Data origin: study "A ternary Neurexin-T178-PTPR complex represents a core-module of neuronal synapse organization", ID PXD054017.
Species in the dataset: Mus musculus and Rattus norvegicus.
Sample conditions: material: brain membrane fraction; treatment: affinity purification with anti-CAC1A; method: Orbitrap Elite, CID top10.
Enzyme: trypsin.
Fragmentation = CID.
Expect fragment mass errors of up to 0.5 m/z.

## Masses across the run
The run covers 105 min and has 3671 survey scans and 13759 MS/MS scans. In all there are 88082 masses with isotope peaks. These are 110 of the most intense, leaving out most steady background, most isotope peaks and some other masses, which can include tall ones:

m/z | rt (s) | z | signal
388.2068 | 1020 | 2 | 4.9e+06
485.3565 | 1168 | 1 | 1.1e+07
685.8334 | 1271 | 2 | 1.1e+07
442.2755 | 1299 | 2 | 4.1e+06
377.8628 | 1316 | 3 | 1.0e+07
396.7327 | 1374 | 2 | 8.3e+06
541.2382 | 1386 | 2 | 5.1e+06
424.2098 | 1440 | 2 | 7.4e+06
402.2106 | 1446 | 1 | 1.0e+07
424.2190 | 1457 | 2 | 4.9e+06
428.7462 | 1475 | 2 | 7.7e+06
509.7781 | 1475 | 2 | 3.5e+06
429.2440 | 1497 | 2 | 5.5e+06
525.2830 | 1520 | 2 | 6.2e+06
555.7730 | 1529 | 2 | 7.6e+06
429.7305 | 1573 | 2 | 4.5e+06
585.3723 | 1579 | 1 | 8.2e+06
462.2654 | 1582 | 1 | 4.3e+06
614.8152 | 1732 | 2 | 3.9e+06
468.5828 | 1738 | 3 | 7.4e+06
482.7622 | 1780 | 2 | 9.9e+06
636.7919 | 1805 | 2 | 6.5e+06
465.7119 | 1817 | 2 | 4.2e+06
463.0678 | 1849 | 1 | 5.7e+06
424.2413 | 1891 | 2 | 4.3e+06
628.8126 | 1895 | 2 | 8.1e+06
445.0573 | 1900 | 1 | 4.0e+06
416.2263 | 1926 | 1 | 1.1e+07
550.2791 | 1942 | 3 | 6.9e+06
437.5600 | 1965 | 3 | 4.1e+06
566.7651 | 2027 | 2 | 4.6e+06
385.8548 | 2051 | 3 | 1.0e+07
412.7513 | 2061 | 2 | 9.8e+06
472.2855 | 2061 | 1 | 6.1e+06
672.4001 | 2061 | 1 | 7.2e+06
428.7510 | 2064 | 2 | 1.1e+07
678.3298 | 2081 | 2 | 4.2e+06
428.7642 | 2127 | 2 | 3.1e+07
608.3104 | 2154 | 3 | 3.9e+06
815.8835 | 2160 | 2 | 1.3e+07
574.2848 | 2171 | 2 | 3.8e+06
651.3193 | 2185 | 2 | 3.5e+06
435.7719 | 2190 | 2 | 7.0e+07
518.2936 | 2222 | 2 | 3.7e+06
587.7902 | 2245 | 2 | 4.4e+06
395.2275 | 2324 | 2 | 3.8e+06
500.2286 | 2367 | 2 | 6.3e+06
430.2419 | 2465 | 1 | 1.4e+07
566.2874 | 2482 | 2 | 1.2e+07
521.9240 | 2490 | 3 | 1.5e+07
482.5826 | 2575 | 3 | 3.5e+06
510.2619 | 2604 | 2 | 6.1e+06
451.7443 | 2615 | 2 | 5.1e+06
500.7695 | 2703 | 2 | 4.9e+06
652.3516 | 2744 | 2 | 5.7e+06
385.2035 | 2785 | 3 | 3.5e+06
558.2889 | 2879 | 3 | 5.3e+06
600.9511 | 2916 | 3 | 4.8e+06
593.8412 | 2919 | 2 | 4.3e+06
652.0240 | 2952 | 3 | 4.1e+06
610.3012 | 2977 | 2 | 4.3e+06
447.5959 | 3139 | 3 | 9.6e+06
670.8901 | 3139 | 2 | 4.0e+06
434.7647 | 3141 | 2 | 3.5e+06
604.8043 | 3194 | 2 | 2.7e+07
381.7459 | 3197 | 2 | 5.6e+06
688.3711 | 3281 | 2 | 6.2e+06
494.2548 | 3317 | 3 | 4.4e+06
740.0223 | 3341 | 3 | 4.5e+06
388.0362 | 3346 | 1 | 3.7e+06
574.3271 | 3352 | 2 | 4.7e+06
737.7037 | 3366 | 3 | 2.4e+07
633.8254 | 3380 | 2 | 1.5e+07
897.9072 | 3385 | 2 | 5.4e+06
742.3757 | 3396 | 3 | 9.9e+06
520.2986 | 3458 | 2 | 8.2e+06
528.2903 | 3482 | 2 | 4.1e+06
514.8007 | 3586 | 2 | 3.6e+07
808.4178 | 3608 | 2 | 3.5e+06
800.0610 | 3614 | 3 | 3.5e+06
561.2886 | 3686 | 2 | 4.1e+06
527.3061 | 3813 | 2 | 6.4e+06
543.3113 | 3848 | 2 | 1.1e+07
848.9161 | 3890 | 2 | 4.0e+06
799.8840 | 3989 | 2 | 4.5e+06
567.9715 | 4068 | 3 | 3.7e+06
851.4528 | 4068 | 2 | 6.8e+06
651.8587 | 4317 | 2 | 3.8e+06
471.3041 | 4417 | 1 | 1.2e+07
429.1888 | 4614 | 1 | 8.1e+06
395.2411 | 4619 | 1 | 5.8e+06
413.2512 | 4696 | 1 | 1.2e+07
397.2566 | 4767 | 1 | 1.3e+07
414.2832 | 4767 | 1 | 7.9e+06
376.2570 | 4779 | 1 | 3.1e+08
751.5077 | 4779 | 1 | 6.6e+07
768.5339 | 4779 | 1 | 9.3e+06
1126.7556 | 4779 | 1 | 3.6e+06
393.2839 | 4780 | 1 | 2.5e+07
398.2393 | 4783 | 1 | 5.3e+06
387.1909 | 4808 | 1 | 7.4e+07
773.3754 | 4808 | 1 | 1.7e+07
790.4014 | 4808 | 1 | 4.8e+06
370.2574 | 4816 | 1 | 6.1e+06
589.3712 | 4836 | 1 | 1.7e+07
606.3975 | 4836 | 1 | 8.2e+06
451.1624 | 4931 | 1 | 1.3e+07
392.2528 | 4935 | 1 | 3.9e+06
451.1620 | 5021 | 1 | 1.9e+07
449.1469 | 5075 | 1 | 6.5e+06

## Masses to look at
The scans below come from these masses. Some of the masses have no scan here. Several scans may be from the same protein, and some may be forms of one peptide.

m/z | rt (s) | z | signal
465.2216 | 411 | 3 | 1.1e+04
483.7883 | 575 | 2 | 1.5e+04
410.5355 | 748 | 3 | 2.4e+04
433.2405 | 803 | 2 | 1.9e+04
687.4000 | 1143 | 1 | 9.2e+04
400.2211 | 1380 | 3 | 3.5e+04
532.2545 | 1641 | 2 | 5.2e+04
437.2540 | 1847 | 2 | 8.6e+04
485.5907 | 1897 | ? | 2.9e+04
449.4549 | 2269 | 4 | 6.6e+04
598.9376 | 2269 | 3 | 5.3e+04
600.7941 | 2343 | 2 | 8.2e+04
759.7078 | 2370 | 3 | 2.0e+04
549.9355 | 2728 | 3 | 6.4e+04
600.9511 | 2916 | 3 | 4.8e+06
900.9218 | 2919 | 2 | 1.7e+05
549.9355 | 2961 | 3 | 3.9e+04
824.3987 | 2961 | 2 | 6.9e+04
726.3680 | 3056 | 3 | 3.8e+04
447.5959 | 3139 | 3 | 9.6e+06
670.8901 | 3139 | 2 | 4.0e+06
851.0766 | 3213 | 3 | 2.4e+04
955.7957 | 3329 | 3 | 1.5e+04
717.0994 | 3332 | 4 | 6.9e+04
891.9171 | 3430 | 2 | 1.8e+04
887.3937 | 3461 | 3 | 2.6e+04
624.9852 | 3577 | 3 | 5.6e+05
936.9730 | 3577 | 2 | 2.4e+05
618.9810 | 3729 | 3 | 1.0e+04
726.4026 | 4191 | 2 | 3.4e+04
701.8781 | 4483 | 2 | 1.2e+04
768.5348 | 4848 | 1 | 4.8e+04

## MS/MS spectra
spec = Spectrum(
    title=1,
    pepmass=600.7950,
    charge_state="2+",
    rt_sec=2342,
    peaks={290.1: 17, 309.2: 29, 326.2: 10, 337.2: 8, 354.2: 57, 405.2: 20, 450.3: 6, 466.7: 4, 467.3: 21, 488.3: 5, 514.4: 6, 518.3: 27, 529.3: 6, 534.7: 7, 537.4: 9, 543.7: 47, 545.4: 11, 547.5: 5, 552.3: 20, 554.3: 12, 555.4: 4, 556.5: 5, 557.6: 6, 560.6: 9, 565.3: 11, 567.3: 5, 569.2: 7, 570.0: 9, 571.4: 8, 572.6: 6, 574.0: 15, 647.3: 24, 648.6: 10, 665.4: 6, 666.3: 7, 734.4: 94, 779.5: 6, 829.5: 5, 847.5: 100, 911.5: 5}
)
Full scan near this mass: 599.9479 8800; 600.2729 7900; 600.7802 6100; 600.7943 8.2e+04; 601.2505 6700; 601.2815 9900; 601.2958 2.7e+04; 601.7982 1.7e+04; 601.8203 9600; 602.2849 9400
Best candidate: D(-18.01)QKLSELDDR (85%); none of these (15%)
Explained peaks: 290.1 y_2, 326.2 a_3, 337.2 b_3-NH3, 354.2 b_3, 405.2 y_3, 450.3 b_4-NH3, 467.3 b_4, 488.3 y_8²⁺, 518.3 y_4, 552.3 y_9²⁺, 554.3 b_5, 555.4 b_5 M+1, 647.3 y_5, 665.4 b_6-H2O, 666.3 b_6-NH3, 734.4 y_6, 779.5 b_7-NH3, 829.5 y_7-H2O, 847.5 y_7, 911.5 b_8

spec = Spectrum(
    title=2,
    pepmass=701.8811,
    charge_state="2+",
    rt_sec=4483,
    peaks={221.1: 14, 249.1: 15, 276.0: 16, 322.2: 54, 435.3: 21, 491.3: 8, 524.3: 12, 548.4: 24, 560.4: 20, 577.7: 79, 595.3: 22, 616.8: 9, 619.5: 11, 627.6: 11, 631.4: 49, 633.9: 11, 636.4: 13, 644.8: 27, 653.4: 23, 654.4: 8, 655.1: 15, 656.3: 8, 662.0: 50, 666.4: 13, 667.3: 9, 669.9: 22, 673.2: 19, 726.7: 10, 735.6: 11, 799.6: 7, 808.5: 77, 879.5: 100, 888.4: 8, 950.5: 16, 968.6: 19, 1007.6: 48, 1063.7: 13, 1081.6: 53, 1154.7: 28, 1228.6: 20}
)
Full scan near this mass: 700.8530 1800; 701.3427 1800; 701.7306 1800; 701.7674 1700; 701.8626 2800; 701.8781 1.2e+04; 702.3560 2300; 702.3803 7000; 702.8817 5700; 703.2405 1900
Best candidate: TFFQALM(+15.99)LLFR (99%)
Explained peaks: 221.1 a_2, 249.1 b_2, 322.2 y_2, 435.3 y_3, 524.3 b_4, 548.4 y_4, 577.7 y_9²⁺, 595.3 b_5, 808.5 y_6, 879.5 y_7, 950.5 b_8-H2O, 968.6 b_8, 1007.6 y_8, 1063.7 b_9-H2O, 1081.6 b_9, 1154.7 y_9, 1228.6 b_10

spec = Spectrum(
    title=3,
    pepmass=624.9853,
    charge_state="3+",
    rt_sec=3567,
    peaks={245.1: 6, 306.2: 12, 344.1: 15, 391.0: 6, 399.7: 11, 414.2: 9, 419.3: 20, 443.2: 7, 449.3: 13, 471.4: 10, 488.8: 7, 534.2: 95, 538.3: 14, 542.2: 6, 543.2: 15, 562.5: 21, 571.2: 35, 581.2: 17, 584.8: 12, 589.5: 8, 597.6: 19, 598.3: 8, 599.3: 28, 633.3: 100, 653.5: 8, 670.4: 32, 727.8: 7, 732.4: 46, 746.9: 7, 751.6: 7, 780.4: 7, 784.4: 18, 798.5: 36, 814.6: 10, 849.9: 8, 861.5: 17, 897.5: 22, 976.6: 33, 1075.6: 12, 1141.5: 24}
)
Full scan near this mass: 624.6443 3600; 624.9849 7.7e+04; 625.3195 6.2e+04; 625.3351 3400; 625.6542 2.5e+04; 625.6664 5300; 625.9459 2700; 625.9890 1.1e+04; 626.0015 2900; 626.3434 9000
Best candidate: LQQTQAQVDEVVDIMR (99%)
Explained peaks: 306.2 y_2, 419.3 y_3, 443.2 a_4, 449.3 b_8²⁺, 471.4 b_4, 488.8 y_8²⁺, 534.2 y_4, 538.3 y_9²⁺, 562.5 b_10-H2O²⁺, 571.2 b_10²⁺, 599.3 b_5, 633.3 y_5, 670.4 b_6 or b_12²⁺, 727.8 b_13²⁺, 732.4 y_6, 780.4 b_7-H2O, 784.4 b_14²⁺, 798.5 b_7, 849.9 b_15²⁺, 861.5 y_7, 897.5 b_8, 976.6 y_8, 1075.6 y_9, 1141.5 b_10

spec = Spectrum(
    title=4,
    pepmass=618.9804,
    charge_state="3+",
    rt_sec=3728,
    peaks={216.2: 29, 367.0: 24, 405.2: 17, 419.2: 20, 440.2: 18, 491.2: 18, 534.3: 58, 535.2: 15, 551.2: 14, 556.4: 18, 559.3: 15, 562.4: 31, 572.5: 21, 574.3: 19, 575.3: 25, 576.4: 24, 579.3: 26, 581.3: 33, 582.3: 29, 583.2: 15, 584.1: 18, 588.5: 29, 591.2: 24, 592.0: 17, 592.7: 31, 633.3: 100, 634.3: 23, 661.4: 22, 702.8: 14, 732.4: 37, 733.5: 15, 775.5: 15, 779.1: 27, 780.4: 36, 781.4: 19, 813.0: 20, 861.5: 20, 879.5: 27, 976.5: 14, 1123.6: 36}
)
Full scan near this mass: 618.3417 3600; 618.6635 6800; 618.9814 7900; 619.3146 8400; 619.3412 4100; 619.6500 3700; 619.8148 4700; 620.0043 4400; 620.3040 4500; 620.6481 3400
Against scan 3, this peptide measures about 18.01 Da lighter. Recurring here: that scan's y_3, y_4, y_5, y_6, y_7 and y_8. Shifted by that mass, divided by the ion's charge: that scan's b_5 to 581.3, b_7 to 780.4, b_8 to 879.5, b_8²⁺ to 440.2, b_10 to 1123.6.
Best candidate: LQQT(-18.01)QAQVDEVVDIMR (80%); none of these (20%)
Explained peaks: 367.0 y_6²⁺, 419.2 y_3, 440.2 b_8²⁺, 534.3 y_4, 535.2 y_4 M+1, 562.4 b_10²⁺, 581.3 b_5, 633.3 y_5, 661.4 b_12²⁺, 732.4 y_6, 733.5 y_6 M+1, 775.5 b_14²⁺, 780.4 b_7, 781.4 b_7 M+1, 861.5 y_7, 879.5 b_8, 976.5 y_8, 1123.6 b_10

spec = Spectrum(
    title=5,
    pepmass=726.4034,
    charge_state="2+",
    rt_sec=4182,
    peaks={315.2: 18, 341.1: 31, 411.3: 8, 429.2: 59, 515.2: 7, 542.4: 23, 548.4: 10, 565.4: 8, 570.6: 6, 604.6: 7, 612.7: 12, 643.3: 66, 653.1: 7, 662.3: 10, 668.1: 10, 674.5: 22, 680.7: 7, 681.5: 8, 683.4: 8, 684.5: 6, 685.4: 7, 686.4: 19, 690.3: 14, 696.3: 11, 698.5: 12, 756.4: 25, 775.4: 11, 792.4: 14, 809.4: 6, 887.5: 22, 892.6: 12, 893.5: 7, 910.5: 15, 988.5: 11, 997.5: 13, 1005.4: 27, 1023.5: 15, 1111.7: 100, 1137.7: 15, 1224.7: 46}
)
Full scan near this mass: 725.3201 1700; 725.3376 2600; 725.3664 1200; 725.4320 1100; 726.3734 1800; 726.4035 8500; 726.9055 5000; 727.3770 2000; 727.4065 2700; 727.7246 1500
Best candidate: unassigned

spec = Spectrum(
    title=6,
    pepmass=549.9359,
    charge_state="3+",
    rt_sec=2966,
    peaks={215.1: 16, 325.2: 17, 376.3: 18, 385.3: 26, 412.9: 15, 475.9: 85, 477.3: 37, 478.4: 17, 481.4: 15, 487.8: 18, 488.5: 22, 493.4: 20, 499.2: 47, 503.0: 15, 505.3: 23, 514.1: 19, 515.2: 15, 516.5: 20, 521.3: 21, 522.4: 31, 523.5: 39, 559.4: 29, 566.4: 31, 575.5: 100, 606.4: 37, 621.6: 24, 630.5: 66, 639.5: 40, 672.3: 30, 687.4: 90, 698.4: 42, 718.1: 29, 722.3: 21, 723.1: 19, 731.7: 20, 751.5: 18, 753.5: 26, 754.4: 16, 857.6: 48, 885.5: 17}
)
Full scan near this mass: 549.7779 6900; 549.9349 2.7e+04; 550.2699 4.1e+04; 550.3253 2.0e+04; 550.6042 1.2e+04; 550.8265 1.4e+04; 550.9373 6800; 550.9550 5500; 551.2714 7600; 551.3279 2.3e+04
Best candidate: ADALQAGAS(-18.01)QFETSAAK (85%); none of these (15%)
Explained peaks: 376.3 y_4, 475.9 y_9²⁺, 477.3 y_5, 481.4 b_5-H2O, 499.2 b_5, 575.5 y_12²⁺, 606.4 y_6, 639.5 y_13²⁺, 698.4 b_8, 731.7 y_15²⁺, 751.5 b_16²⁺, 753.5 y_7, 754.4 y_7 M+1

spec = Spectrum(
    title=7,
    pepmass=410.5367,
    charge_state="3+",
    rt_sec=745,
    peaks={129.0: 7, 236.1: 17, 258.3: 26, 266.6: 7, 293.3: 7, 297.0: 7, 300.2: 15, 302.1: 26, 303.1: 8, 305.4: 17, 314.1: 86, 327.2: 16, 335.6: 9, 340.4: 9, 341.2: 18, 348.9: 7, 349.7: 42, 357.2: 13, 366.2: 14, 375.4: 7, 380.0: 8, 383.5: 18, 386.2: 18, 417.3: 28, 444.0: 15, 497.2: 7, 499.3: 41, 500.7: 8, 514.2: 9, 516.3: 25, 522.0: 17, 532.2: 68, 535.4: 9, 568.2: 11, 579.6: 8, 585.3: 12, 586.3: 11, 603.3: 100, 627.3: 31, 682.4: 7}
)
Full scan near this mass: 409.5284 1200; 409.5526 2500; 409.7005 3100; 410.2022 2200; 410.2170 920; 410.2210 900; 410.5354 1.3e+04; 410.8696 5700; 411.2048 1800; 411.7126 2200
Best candidate: NRDLQADNQR (99%)
Explained peaks: 266.6 y_4²⁺, 293.3 y_5-H2O²⁺, 302.1 y_5²⁺, 305.4 b_5-H2O²⁺, 314.1 b_5²⁺, 349.7 b_6²⁺, 366.2 y_6²⁺, 386.2 b_3, 417.3 y_3, 499.3 b_4, 514.2 y_4-H2O, 532.2 y_4, 585.3 y_5-H2O, 603.3 y_5, 627.3 b_5

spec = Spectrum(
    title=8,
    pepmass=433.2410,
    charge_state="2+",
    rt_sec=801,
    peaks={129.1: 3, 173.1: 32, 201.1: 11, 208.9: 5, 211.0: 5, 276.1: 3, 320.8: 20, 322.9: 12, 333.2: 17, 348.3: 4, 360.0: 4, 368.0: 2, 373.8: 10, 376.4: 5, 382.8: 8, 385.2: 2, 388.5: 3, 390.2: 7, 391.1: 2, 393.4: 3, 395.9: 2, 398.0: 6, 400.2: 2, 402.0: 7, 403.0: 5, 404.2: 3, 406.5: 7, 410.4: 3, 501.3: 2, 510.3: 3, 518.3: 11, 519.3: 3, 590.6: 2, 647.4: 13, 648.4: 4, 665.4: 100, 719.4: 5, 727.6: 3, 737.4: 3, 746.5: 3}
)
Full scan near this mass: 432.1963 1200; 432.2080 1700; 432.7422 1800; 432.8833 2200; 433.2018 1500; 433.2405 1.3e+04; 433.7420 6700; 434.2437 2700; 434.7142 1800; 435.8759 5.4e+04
Best candidate: TVFKNEK (99%)
Explained peaks: 129.1 y_1-H2O, 173.1 a_2, 201.1 b_2, 276.1 y_2, 333.2 y_5²⁺, 348.3 b_3, 373.8 y_6-H2O²⁺, 382.8 y_6²⁺, 390.2 y_3, 391.1 y_3 M+1, 501.3 y_4-NH3, 518.3 y_4, 519.3 y_4 M+1, 647.4 y_5-H2O, 665.4 y_5, 719.4 b_6, 746.5 y_6-H2O

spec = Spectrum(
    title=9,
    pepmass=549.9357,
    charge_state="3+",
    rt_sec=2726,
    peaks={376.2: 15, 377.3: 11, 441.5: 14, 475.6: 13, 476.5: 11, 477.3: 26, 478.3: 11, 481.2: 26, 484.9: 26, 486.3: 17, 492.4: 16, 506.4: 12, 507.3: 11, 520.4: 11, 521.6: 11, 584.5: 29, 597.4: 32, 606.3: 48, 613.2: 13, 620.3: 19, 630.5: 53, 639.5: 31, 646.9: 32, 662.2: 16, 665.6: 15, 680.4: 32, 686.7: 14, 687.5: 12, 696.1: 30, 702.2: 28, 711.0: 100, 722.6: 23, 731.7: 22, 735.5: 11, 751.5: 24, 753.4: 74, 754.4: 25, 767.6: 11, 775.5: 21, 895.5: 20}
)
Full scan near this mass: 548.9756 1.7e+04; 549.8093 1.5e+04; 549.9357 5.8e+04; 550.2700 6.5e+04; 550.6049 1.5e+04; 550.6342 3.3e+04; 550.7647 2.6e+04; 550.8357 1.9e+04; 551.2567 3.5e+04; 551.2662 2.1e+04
Best candidate: unassigned

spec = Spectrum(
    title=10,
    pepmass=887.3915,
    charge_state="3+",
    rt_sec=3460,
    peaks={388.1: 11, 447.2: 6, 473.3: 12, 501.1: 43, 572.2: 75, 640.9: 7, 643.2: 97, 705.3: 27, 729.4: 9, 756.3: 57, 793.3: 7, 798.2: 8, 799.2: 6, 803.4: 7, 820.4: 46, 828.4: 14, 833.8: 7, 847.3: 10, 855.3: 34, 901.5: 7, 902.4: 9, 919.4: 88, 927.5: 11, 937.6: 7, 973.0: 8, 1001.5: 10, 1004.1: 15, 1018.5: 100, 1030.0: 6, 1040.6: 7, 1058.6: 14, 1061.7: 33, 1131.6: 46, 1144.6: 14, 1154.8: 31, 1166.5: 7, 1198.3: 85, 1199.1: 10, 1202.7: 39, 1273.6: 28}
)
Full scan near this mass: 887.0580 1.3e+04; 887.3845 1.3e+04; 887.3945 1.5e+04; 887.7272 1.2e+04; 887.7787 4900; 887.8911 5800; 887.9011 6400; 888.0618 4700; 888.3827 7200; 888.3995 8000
Best candidate: TYSWDNAQVLLVGNKC(+57.02)DM(+15.99)EDER via the M+1 peak (40%); TYSWDNAQVLLVGN(+0.98)KC(+57.02)DM(+15.99)EDER (10%); none of these (50%)
Explained peaks (first sequence): 798.2 y_13²⁺, 820.4 b_7-H2O, 847.3 y_14²⁺, 902.4 y_15-H2O²⁺, 1004.1 y_17²⁺, 1061.7 y_18²⁺, 1154.8 y_19²⁺, 1198.3 y_20²⁺, 1273.6 b_11-H2O

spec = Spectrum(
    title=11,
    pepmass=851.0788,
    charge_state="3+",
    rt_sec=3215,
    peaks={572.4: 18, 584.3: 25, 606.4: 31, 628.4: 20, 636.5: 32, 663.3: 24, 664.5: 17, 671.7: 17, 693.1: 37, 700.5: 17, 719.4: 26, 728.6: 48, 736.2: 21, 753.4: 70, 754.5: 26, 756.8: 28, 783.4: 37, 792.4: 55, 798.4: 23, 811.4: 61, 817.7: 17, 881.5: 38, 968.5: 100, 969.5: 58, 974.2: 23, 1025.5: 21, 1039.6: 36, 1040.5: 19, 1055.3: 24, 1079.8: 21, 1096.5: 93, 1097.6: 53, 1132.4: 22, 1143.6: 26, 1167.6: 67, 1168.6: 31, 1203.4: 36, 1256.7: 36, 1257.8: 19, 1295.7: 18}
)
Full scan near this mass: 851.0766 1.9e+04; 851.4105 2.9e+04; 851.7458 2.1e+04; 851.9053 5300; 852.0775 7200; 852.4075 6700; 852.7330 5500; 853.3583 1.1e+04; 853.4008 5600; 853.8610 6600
Best candidate: LSELDDRAD(+57.02)ALQAGASQFETSAAK (20%); LSELDD(+57.02)RADALQAGASQFETSAAK (20%); LSELD(+57.02)DRADALQAGASQFETSAAK (15%); LSE(+57.02)LDDRADALQAGASQFETSAAK (10%); none of these (35%)
Explained peaks (first sequence): 572.4 b_10²⁺, 584.3 y_12²⁺, 606.4 y_6, 693.1 b_12²⁺, 719.4 b_13-H2O²⁺, 728.6 b_13²⁺, 753.4 y_7, 754.5 y_7 M+1, 756.8 b_14²⁺, 783.4 b_15-H2O²⁺, 792.4 b_15²⁺, 811.4 b_7-H2O, 881.5 y_8, 968.5 y_9, 969.5 y_9 M+1, 1039.6 y_10, 1040.5 y_10 M+1, 1055.3 y_20²⁺, 1079.8 b_20-H2O²⁺, 1096.5 y_11, 1097.6 y_11 M+1, 1132.4 b_21²⁺, 1143.6 b_10, 1167.6 y_12 or b_22²⁺, 1203.4 b_23²⁺, 1256.7 b_11, 1257.8 b_11 M+1, 1295.7 y_13

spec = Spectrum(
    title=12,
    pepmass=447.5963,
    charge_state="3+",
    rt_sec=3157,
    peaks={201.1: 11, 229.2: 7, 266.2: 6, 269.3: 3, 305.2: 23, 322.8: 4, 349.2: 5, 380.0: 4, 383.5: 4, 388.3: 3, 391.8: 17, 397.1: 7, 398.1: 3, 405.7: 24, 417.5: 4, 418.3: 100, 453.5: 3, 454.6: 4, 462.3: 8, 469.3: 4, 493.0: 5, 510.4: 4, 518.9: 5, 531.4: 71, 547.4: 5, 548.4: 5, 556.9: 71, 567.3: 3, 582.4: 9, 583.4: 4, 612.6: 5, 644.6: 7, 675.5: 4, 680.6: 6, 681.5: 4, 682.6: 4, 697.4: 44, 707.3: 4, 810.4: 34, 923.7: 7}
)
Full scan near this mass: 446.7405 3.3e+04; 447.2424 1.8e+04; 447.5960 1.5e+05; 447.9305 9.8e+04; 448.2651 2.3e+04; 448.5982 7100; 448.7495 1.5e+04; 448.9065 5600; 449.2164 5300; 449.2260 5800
Best candidate: DLKPENLLLASK (99%)
Explained peaks: 201.1 a_2, 229.2 b_2, 266.2 y_5²⁺, 305.2 y_3, 322.8 y_6²⁺, 349.2 b_6²⁺, 380.0 y_7²⁺, 405.7 b_7²⁺, 418.3 y_4, 462.3 b_8²⁺, 493.0 y_9²⁺, 518.9 b_9²⁺, 531.4 y_5, 556.9 y_10²⁺, 644.6 y_6, 697.4 b_6, 810.4 b_7, 923.7 b_8

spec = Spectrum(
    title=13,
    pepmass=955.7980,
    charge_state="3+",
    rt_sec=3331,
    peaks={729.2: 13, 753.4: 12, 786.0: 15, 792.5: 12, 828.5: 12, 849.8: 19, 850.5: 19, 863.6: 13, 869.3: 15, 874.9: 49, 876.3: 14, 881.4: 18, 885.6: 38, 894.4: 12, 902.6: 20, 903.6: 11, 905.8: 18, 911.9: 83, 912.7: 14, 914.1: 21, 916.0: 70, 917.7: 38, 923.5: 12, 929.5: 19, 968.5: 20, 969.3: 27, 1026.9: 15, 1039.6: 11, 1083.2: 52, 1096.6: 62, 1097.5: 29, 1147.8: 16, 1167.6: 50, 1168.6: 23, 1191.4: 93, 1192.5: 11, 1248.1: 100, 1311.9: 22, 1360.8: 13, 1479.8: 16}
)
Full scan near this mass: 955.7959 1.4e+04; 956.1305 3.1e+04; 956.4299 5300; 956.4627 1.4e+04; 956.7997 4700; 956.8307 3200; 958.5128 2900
Best candidate: DQKLSELDDRADALQAGASQFETSAAK (99%)
Explained peaks: 753.4 y_7, 786.0 b_14²⁺, 849.8 b_15²⁺, 863.6 y_8-H2O, 874.9 y_25³⁺, 881.4 y_8, 885.6 b_16²⁺, 902.6 y_18-H2O²⁺, 911.9 y_18²⁺, 914.1 b_17²⁺, 917.7 y_26³⁺, 929.5 b_8, 968.5 y_9, 969.3 y_19²⁺, 1026.9 y_20²⁺, 1039.6 y_10, 1083.2 y_21²⁺, 1096.6 y_11, 1097.5 y_11 M+1, 1147.8 y_22²⁺, 1167.6 y_12, 1168.6 y_12 M+1, 1191.4 y_23²⁺, 1248.1 y_24²⁺, 1311.9 y_25²⁺, 1479.8 y_15

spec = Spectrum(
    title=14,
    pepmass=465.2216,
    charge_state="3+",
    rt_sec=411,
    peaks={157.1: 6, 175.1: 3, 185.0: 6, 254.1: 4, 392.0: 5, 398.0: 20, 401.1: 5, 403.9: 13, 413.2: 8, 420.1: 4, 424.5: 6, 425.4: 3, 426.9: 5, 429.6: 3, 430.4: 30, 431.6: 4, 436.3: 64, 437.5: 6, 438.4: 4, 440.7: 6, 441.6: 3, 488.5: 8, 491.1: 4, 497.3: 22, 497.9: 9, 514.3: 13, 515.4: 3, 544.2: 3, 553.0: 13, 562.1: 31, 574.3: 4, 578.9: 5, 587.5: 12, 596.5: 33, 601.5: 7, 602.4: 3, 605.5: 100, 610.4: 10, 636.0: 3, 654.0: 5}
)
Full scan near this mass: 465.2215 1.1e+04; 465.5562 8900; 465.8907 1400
Best candidate: SPSEGREHTTHR (99%)
Explained peaks: 175.1 y_1, 185.0 b_2, 254.1 b_3-H2O, 401.1 b_4, 403.9 y_10³⁺, 413.2 y_3, 436.3 y_11³⁺, 440.7 b_8²⁺, 488.5 y_8-H2O²⁺ or y_8-NH3²⁺, 491.1 b_9²⁺, 497.3 y_8²⁺ or y_4-NH3, 514.3 y_4, 515.4 y_4 M+1, 562.1 y_9²⁺, 605.5 y_10²⁺, 610.4 b_11²⁺

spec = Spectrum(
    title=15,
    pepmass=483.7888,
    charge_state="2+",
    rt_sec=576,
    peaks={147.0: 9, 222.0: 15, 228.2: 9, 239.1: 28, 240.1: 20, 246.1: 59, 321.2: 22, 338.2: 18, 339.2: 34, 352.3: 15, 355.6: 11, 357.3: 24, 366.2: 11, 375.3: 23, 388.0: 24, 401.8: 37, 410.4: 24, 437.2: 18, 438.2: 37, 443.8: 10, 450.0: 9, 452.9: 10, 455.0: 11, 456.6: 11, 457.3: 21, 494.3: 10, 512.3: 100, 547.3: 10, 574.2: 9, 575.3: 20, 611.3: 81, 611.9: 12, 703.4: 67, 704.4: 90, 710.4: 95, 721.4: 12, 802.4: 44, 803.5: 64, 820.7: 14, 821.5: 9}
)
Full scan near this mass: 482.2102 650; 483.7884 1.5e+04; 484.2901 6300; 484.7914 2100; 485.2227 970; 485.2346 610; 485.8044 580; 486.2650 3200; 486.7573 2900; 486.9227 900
Best candidate: QKVVHEVK (99%)
Explained peaks: 147.0 y_1, 228.2 y_2-H2O or b_4²⁺, 239.1 b_2-H2O, 246.1 y_2, 338.2 b_3-H2O, 339.2 b_3-NH3, 355.6 y_6²⁺, 375.3 y_3, 437.2 b_4-H2O, 438.2 b_4-NH3, 512.3 y_4, 574.2 b_5-H2O, 575.3 b_5-NH3, 611.3 y_5, 703.4 b_6-H2O, 704.4 b_6-NH3, 710.4 y_6, 721.4 b_6, 802.4 b_7-H2O, 803.5 b_7-NH3

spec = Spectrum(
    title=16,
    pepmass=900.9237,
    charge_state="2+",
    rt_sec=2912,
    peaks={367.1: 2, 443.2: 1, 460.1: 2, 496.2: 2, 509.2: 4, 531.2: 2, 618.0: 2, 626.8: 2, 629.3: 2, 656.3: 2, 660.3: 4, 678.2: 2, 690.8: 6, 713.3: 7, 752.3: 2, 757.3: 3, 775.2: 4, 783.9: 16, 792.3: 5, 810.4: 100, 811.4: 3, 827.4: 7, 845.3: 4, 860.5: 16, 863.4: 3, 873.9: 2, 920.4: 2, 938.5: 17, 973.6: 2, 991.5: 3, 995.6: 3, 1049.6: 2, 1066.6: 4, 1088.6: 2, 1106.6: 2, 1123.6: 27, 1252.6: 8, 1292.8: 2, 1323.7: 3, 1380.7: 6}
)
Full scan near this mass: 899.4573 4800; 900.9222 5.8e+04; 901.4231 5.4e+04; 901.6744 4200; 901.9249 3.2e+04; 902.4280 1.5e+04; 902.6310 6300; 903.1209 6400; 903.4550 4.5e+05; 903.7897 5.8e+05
Best candidate: FSWGAEGQKPGFGYGGR (99%)
Explained peaks: 460.1 b_4-H2O, 509.2 y_5, 531.2 b_5-H2O, 656.3 y_6, 660.3 b_6-H2O, 690.8 y_14²⁺, 713.3 y_7, 783.9 y_15²⁺, 792.3 y_8-H2O, 810.4 y_8, 811.4 y_8 M+1, 827.4 y_16²⁺, 845.3 b_8-H2O, 863.4 b_8, 938.5 y_9, 991.5 b_9, 1066.6 y_10, 1088.6 b_10, 1106.6 y_11-NH3, 1123.6 y_11, 1252.6 y_12, 1323.7 y_13, 1380.7 y_14

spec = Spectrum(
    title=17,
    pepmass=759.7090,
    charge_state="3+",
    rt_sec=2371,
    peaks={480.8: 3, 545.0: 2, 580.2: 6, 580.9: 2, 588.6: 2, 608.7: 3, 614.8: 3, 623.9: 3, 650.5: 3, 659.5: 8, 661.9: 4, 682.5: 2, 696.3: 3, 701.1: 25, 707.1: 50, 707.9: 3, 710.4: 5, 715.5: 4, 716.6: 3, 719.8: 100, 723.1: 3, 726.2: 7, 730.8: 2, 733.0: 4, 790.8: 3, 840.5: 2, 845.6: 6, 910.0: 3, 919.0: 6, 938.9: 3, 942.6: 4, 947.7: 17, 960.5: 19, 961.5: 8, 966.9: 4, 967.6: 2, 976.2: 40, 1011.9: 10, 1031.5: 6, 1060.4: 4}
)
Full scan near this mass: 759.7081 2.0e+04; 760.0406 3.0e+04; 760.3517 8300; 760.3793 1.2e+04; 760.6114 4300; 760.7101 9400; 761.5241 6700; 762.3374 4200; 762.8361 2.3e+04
Best candidate: TGPAGGFQAAPHT(-18.01)AAPYSQAAPAR (85%); none of these (15%)
Explained peaks: 623.9 b_14²⁺, 659.5 b_15²⁺, 661.9 y_13²⁺, 682.5 y_7-H2O, 707.1 y_22³⁺, 707.9 b_16²⁺, 710.4 y_14²⁺, 840.5 b_10-H2O, 919.0 y_18²⁺, 942.6 y_9-H2O, 947.7 y_19²⁺, 960.5 y_9, 961.5 y_9 M+1, 976.2 y_20²⁺, 1011.9 y_21²⁺, 1031.5 y_10

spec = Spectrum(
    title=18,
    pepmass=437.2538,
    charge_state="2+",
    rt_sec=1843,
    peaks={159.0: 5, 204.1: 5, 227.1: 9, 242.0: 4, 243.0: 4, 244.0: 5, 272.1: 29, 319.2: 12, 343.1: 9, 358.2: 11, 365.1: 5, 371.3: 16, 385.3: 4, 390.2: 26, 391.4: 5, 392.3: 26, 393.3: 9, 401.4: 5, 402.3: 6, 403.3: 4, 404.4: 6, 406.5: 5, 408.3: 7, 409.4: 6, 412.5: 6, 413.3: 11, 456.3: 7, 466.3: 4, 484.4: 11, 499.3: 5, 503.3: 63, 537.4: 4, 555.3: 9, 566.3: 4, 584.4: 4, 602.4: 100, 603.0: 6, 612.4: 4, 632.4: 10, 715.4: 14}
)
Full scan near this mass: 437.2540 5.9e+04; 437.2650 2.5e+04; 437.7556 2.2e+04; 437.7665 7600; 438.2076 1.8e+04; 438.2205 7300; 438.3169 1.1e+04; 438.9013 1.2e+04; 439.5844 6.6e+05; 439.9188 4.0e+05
Best candidate: none found

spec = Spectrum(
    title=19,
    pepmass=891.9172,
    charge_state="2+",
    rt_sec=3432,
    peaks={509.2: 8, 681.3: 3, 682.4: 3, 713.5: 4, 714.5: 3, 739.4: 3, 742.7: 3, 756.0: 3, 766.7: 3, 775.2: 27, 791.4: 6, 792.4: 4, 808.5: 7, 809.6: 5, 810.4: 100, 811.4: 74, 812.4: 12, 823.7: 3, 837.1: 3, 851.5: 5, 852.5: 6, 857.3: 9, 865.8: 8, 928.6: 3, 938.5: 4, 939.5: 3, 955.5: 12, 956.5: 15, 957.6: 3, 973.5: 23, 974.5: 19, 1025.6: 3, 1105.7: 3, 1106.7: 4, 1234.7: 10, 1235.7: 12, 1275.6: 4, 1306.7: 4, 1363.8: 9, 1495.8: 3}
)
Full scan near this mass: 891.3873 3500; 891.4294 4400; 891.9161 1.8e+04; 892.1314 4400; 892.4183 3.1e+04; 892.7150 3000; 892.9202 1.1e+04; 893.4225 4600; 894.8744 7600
Best candidate: FSWGAE(-18.01)GQKPGFGYGGR (35%); none of these (65%)
Explained peaks: 509.2 y_5, 713.5 y_7, 775.2 y_15²⁺, 810.4 y_8, 938.5 y_9, 939.5 y_9 M+1, 955.5 b_9-H2O, 956.5 b_9-NH3, 957.6 b_9-NH3 M+1, 973.5 b_9, 1106.7 y_11-NH3, 1234.7 y_12

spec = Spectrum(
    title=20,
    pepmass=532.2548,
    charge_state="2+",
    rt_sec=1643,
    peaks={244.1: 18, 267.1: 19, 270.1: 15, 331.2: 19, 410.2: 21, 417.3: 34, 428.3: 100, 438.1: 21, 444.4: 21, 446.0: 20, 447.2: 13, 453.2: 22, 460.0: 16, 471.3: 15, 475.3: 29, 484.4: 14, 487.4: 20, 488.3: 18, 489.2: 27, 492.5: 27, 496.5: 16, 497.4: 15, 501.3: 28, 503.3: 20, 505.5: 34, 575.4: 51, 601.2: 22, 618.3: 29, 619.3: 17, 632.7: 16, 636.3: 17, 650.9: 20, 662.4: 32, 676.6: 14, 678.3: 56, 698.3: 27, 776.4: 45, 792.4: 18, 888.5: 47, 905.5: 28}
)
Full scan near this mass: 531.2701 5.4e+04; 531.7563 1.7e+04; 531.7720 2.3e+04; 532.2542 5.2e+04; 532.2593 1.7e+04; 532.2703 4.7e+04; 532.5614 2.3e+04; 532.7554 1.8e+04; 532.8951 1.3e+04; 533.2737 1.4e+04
Best candidate: GTENSFPSPK (99%)
Explained peaks: 244.1 y_2, 270.1 b_3-H2O, 331.2 y_3, 410.2 y_4-H2O, 428.3 y_4, 453.2 y_8²⁺, 489.2 b_5, 575.4 y_5, 618.3 b_6-H2O, 636.3 b_6, 662.4 y_6, 776.4 y_7, 792.4 a_8, 905.5 y_8

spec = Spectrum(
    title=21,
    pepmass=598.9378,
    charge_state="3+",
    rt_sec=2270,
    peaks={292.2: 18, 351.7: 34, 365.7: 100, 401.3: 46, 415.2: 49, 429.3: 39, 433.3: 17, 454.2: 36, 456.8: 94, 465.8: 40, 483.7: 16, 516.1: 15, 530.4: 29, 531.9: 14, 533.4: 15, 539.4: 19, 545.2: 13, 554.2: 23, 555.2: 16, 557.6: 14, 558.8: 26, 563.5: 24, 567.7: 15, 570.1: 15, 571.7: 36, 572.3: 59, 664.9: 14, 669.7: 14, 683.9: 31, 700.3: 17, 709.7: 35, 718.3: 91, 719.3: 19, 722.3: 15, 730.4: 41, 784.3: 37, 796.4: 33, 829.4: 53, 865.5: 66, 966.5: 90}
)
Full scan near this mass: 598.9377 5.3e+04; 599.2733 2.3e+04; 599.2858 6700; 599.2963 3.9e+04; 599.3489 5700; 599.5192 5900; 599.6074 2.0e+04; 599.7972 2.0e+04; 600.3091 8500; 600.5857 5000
Best candidate: RC(+57.02)HEFVTFEC(+57.02)PGAGK (99%)
Explained peaks: 292.2 b_4²⁺, 365.7 b_5²⁺, 415.2 b_6²⁺, 429.3 y_5, 433.3 y_8²⁺, 454.2 b_3, 465.8 b_7²⁺, 483.7 y_9²⁺, 530.4 b_8-H2O²⁺, 533.4 y_10²⁺, 539.4 b_8²⁺, 683.9 b_10²⁺, 700.3 y_7-H2O, 718.3 y_7, 719.3 y_7 M+1, 730.4 b_5, 796.4 b_13²⁺, 829.4 b_6, 865.5 y_8, 966.5 y_9

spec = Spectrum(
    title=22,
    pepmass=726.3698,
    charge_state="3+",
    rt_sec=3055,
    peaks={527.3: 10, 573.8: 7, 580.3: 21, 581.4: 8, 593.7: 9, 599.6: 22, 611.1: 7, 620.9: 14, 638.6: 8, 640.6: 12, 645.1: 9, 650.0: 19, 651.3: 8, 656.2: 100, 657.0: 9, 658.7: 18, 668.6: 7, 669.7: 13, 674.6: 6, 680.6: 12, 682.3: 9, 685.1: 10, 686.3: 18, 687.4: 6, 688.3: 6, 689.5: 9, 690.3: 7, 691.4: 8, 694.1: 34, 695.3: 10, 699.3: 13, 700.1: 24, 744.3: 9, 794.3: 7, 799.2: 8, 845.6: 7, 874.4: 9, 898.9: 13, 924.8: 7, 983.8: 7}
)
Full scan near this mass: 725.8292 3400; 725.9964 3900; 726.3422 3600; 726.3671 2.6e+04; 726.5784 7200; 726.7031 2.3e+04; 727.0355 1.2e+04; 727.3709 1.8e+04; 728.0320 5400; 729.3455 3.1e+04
Best candidate: unassigned

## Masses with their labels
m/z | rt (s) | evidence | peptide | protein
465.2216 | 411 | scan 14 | SPSEGREHTTHR | Cacna1a
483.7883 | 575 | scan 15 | QKVVHEVK | Prkcg
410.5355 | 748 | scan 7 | NRDLQADNQR | Ndel1
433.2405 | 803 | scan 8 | TVFKNEK | Rab3c
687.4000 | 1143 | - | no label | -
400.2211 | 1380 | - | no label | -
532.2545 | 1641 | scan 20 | GTENSFPSPK | Ndel1
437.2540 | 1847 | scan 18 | no label | -
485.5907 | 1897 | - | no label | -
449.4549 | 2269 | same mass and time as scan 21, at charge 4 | RC(+57.02)HEFVTFEC(+57.02)PGAGK | Prkcg
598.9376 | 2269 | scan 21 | RC(+57.02)HEFVTFEC(+57.02)PGAGK | Prkcg
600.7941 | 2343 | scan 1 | D(-18.01)QKLSELDDR | Vamp2 (or a close relative)
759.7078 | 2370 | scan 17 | TGPAGGFQAAPHT(-18.01)AAPYSQAAPAR | Rph3a
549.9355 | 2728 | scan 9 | no label | -
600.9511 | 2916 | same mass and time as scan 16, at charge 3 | FSWGAEGQKPGFGYGGR | Mbp
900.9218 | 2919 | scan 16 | FSWGAEGQKPGFGYGGR | Mbp
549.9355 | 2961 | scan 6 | ADALQAGAS(-18.01)QFETSAAK | Vamp2 (or a close relative)
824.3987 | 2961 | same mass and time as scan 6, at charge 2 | ADALQAGAS(-18.01)QFETSAAK | Vamp2 (or a close relative)
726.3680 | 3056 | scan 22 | no label | -
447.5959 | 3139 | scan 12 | DLKPENLLLASK | Camk2b (or a close relative)
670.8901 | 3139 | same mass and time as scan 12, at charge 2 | DLKPENLLLASK | Camk2b (or a close relative)
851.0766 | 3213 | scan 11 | LSELDDRAD(+57.02)ALQAGASQFETSAAK (only a guess) | Vamp2 (or a close relative), if the peptide is right
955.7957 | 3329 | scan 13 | DQKLSELDDRADALQAGASQFETSAAK | Vamp2 (or a close relative)
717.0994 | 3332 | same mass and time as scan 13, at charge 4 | DQKLSELDDRADALQAGASQFETSAAK | Vamp2 (or a close relative)
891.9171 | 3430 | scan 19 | FSWGAE(-18.01)GQKPGFGYGGR (only a guess) | Mbp, if the peptide is right
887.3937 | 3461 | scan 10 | TYSWDNAQVLLVGNKC(+57.02)DM(+15.99)EDER via the M+1 peak (only a guess) | Rab3a, if the peptide is right
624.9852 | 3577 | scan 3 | LQQTQAQVDEVVDIMR | Vamp2
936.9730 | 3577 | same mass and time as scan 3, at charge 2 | LQQTQAQVDEVVDIMR | Vamp2
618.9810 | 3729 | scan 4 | LQQT(-18.01)QAQVDEVVDIMR (uncertain) | Vamp2, if the peptide is right
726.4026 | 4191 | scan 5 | no label | -
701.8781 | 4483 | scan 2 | TFFQALM(+15.99)LLFR | Cacna1a
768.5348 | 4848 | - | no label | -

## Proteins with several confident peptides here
- Scans 1, 3, 6 and 13: 4 peptides of Vesicle-associated membrane protein 2 (Vamp2, P63044, Mus musculus). These scans cover residues 32-47 and 57-83 of its 116 residues. 3 of the peptides could also come from a close relative. Scans 4 and 11 may belong here too.
- Scans 2 and 14: 2 peptides of Voltage-dependent P/Q-type calcium channel subunit alpha-1A (Cacna1a, P97445, Mus musculus). These scans cover residues 1692-1702 and 2200-2211 of its 2368 residues.
- Scans 7 and 20: 2 peptides of Nuclear distribution protein nudE-like 1 (Ndel1, Q9ERR1, Mus musculus). These scans cover residues 62-71 and 224-233 of its 345 residues.
- Scans 15 and 21: 2 peptides of Protein kinase C gamma type (Prkcg, P63318, Mus musculus). These scans cover residues 27-34 and 76-90 of its 697 residues.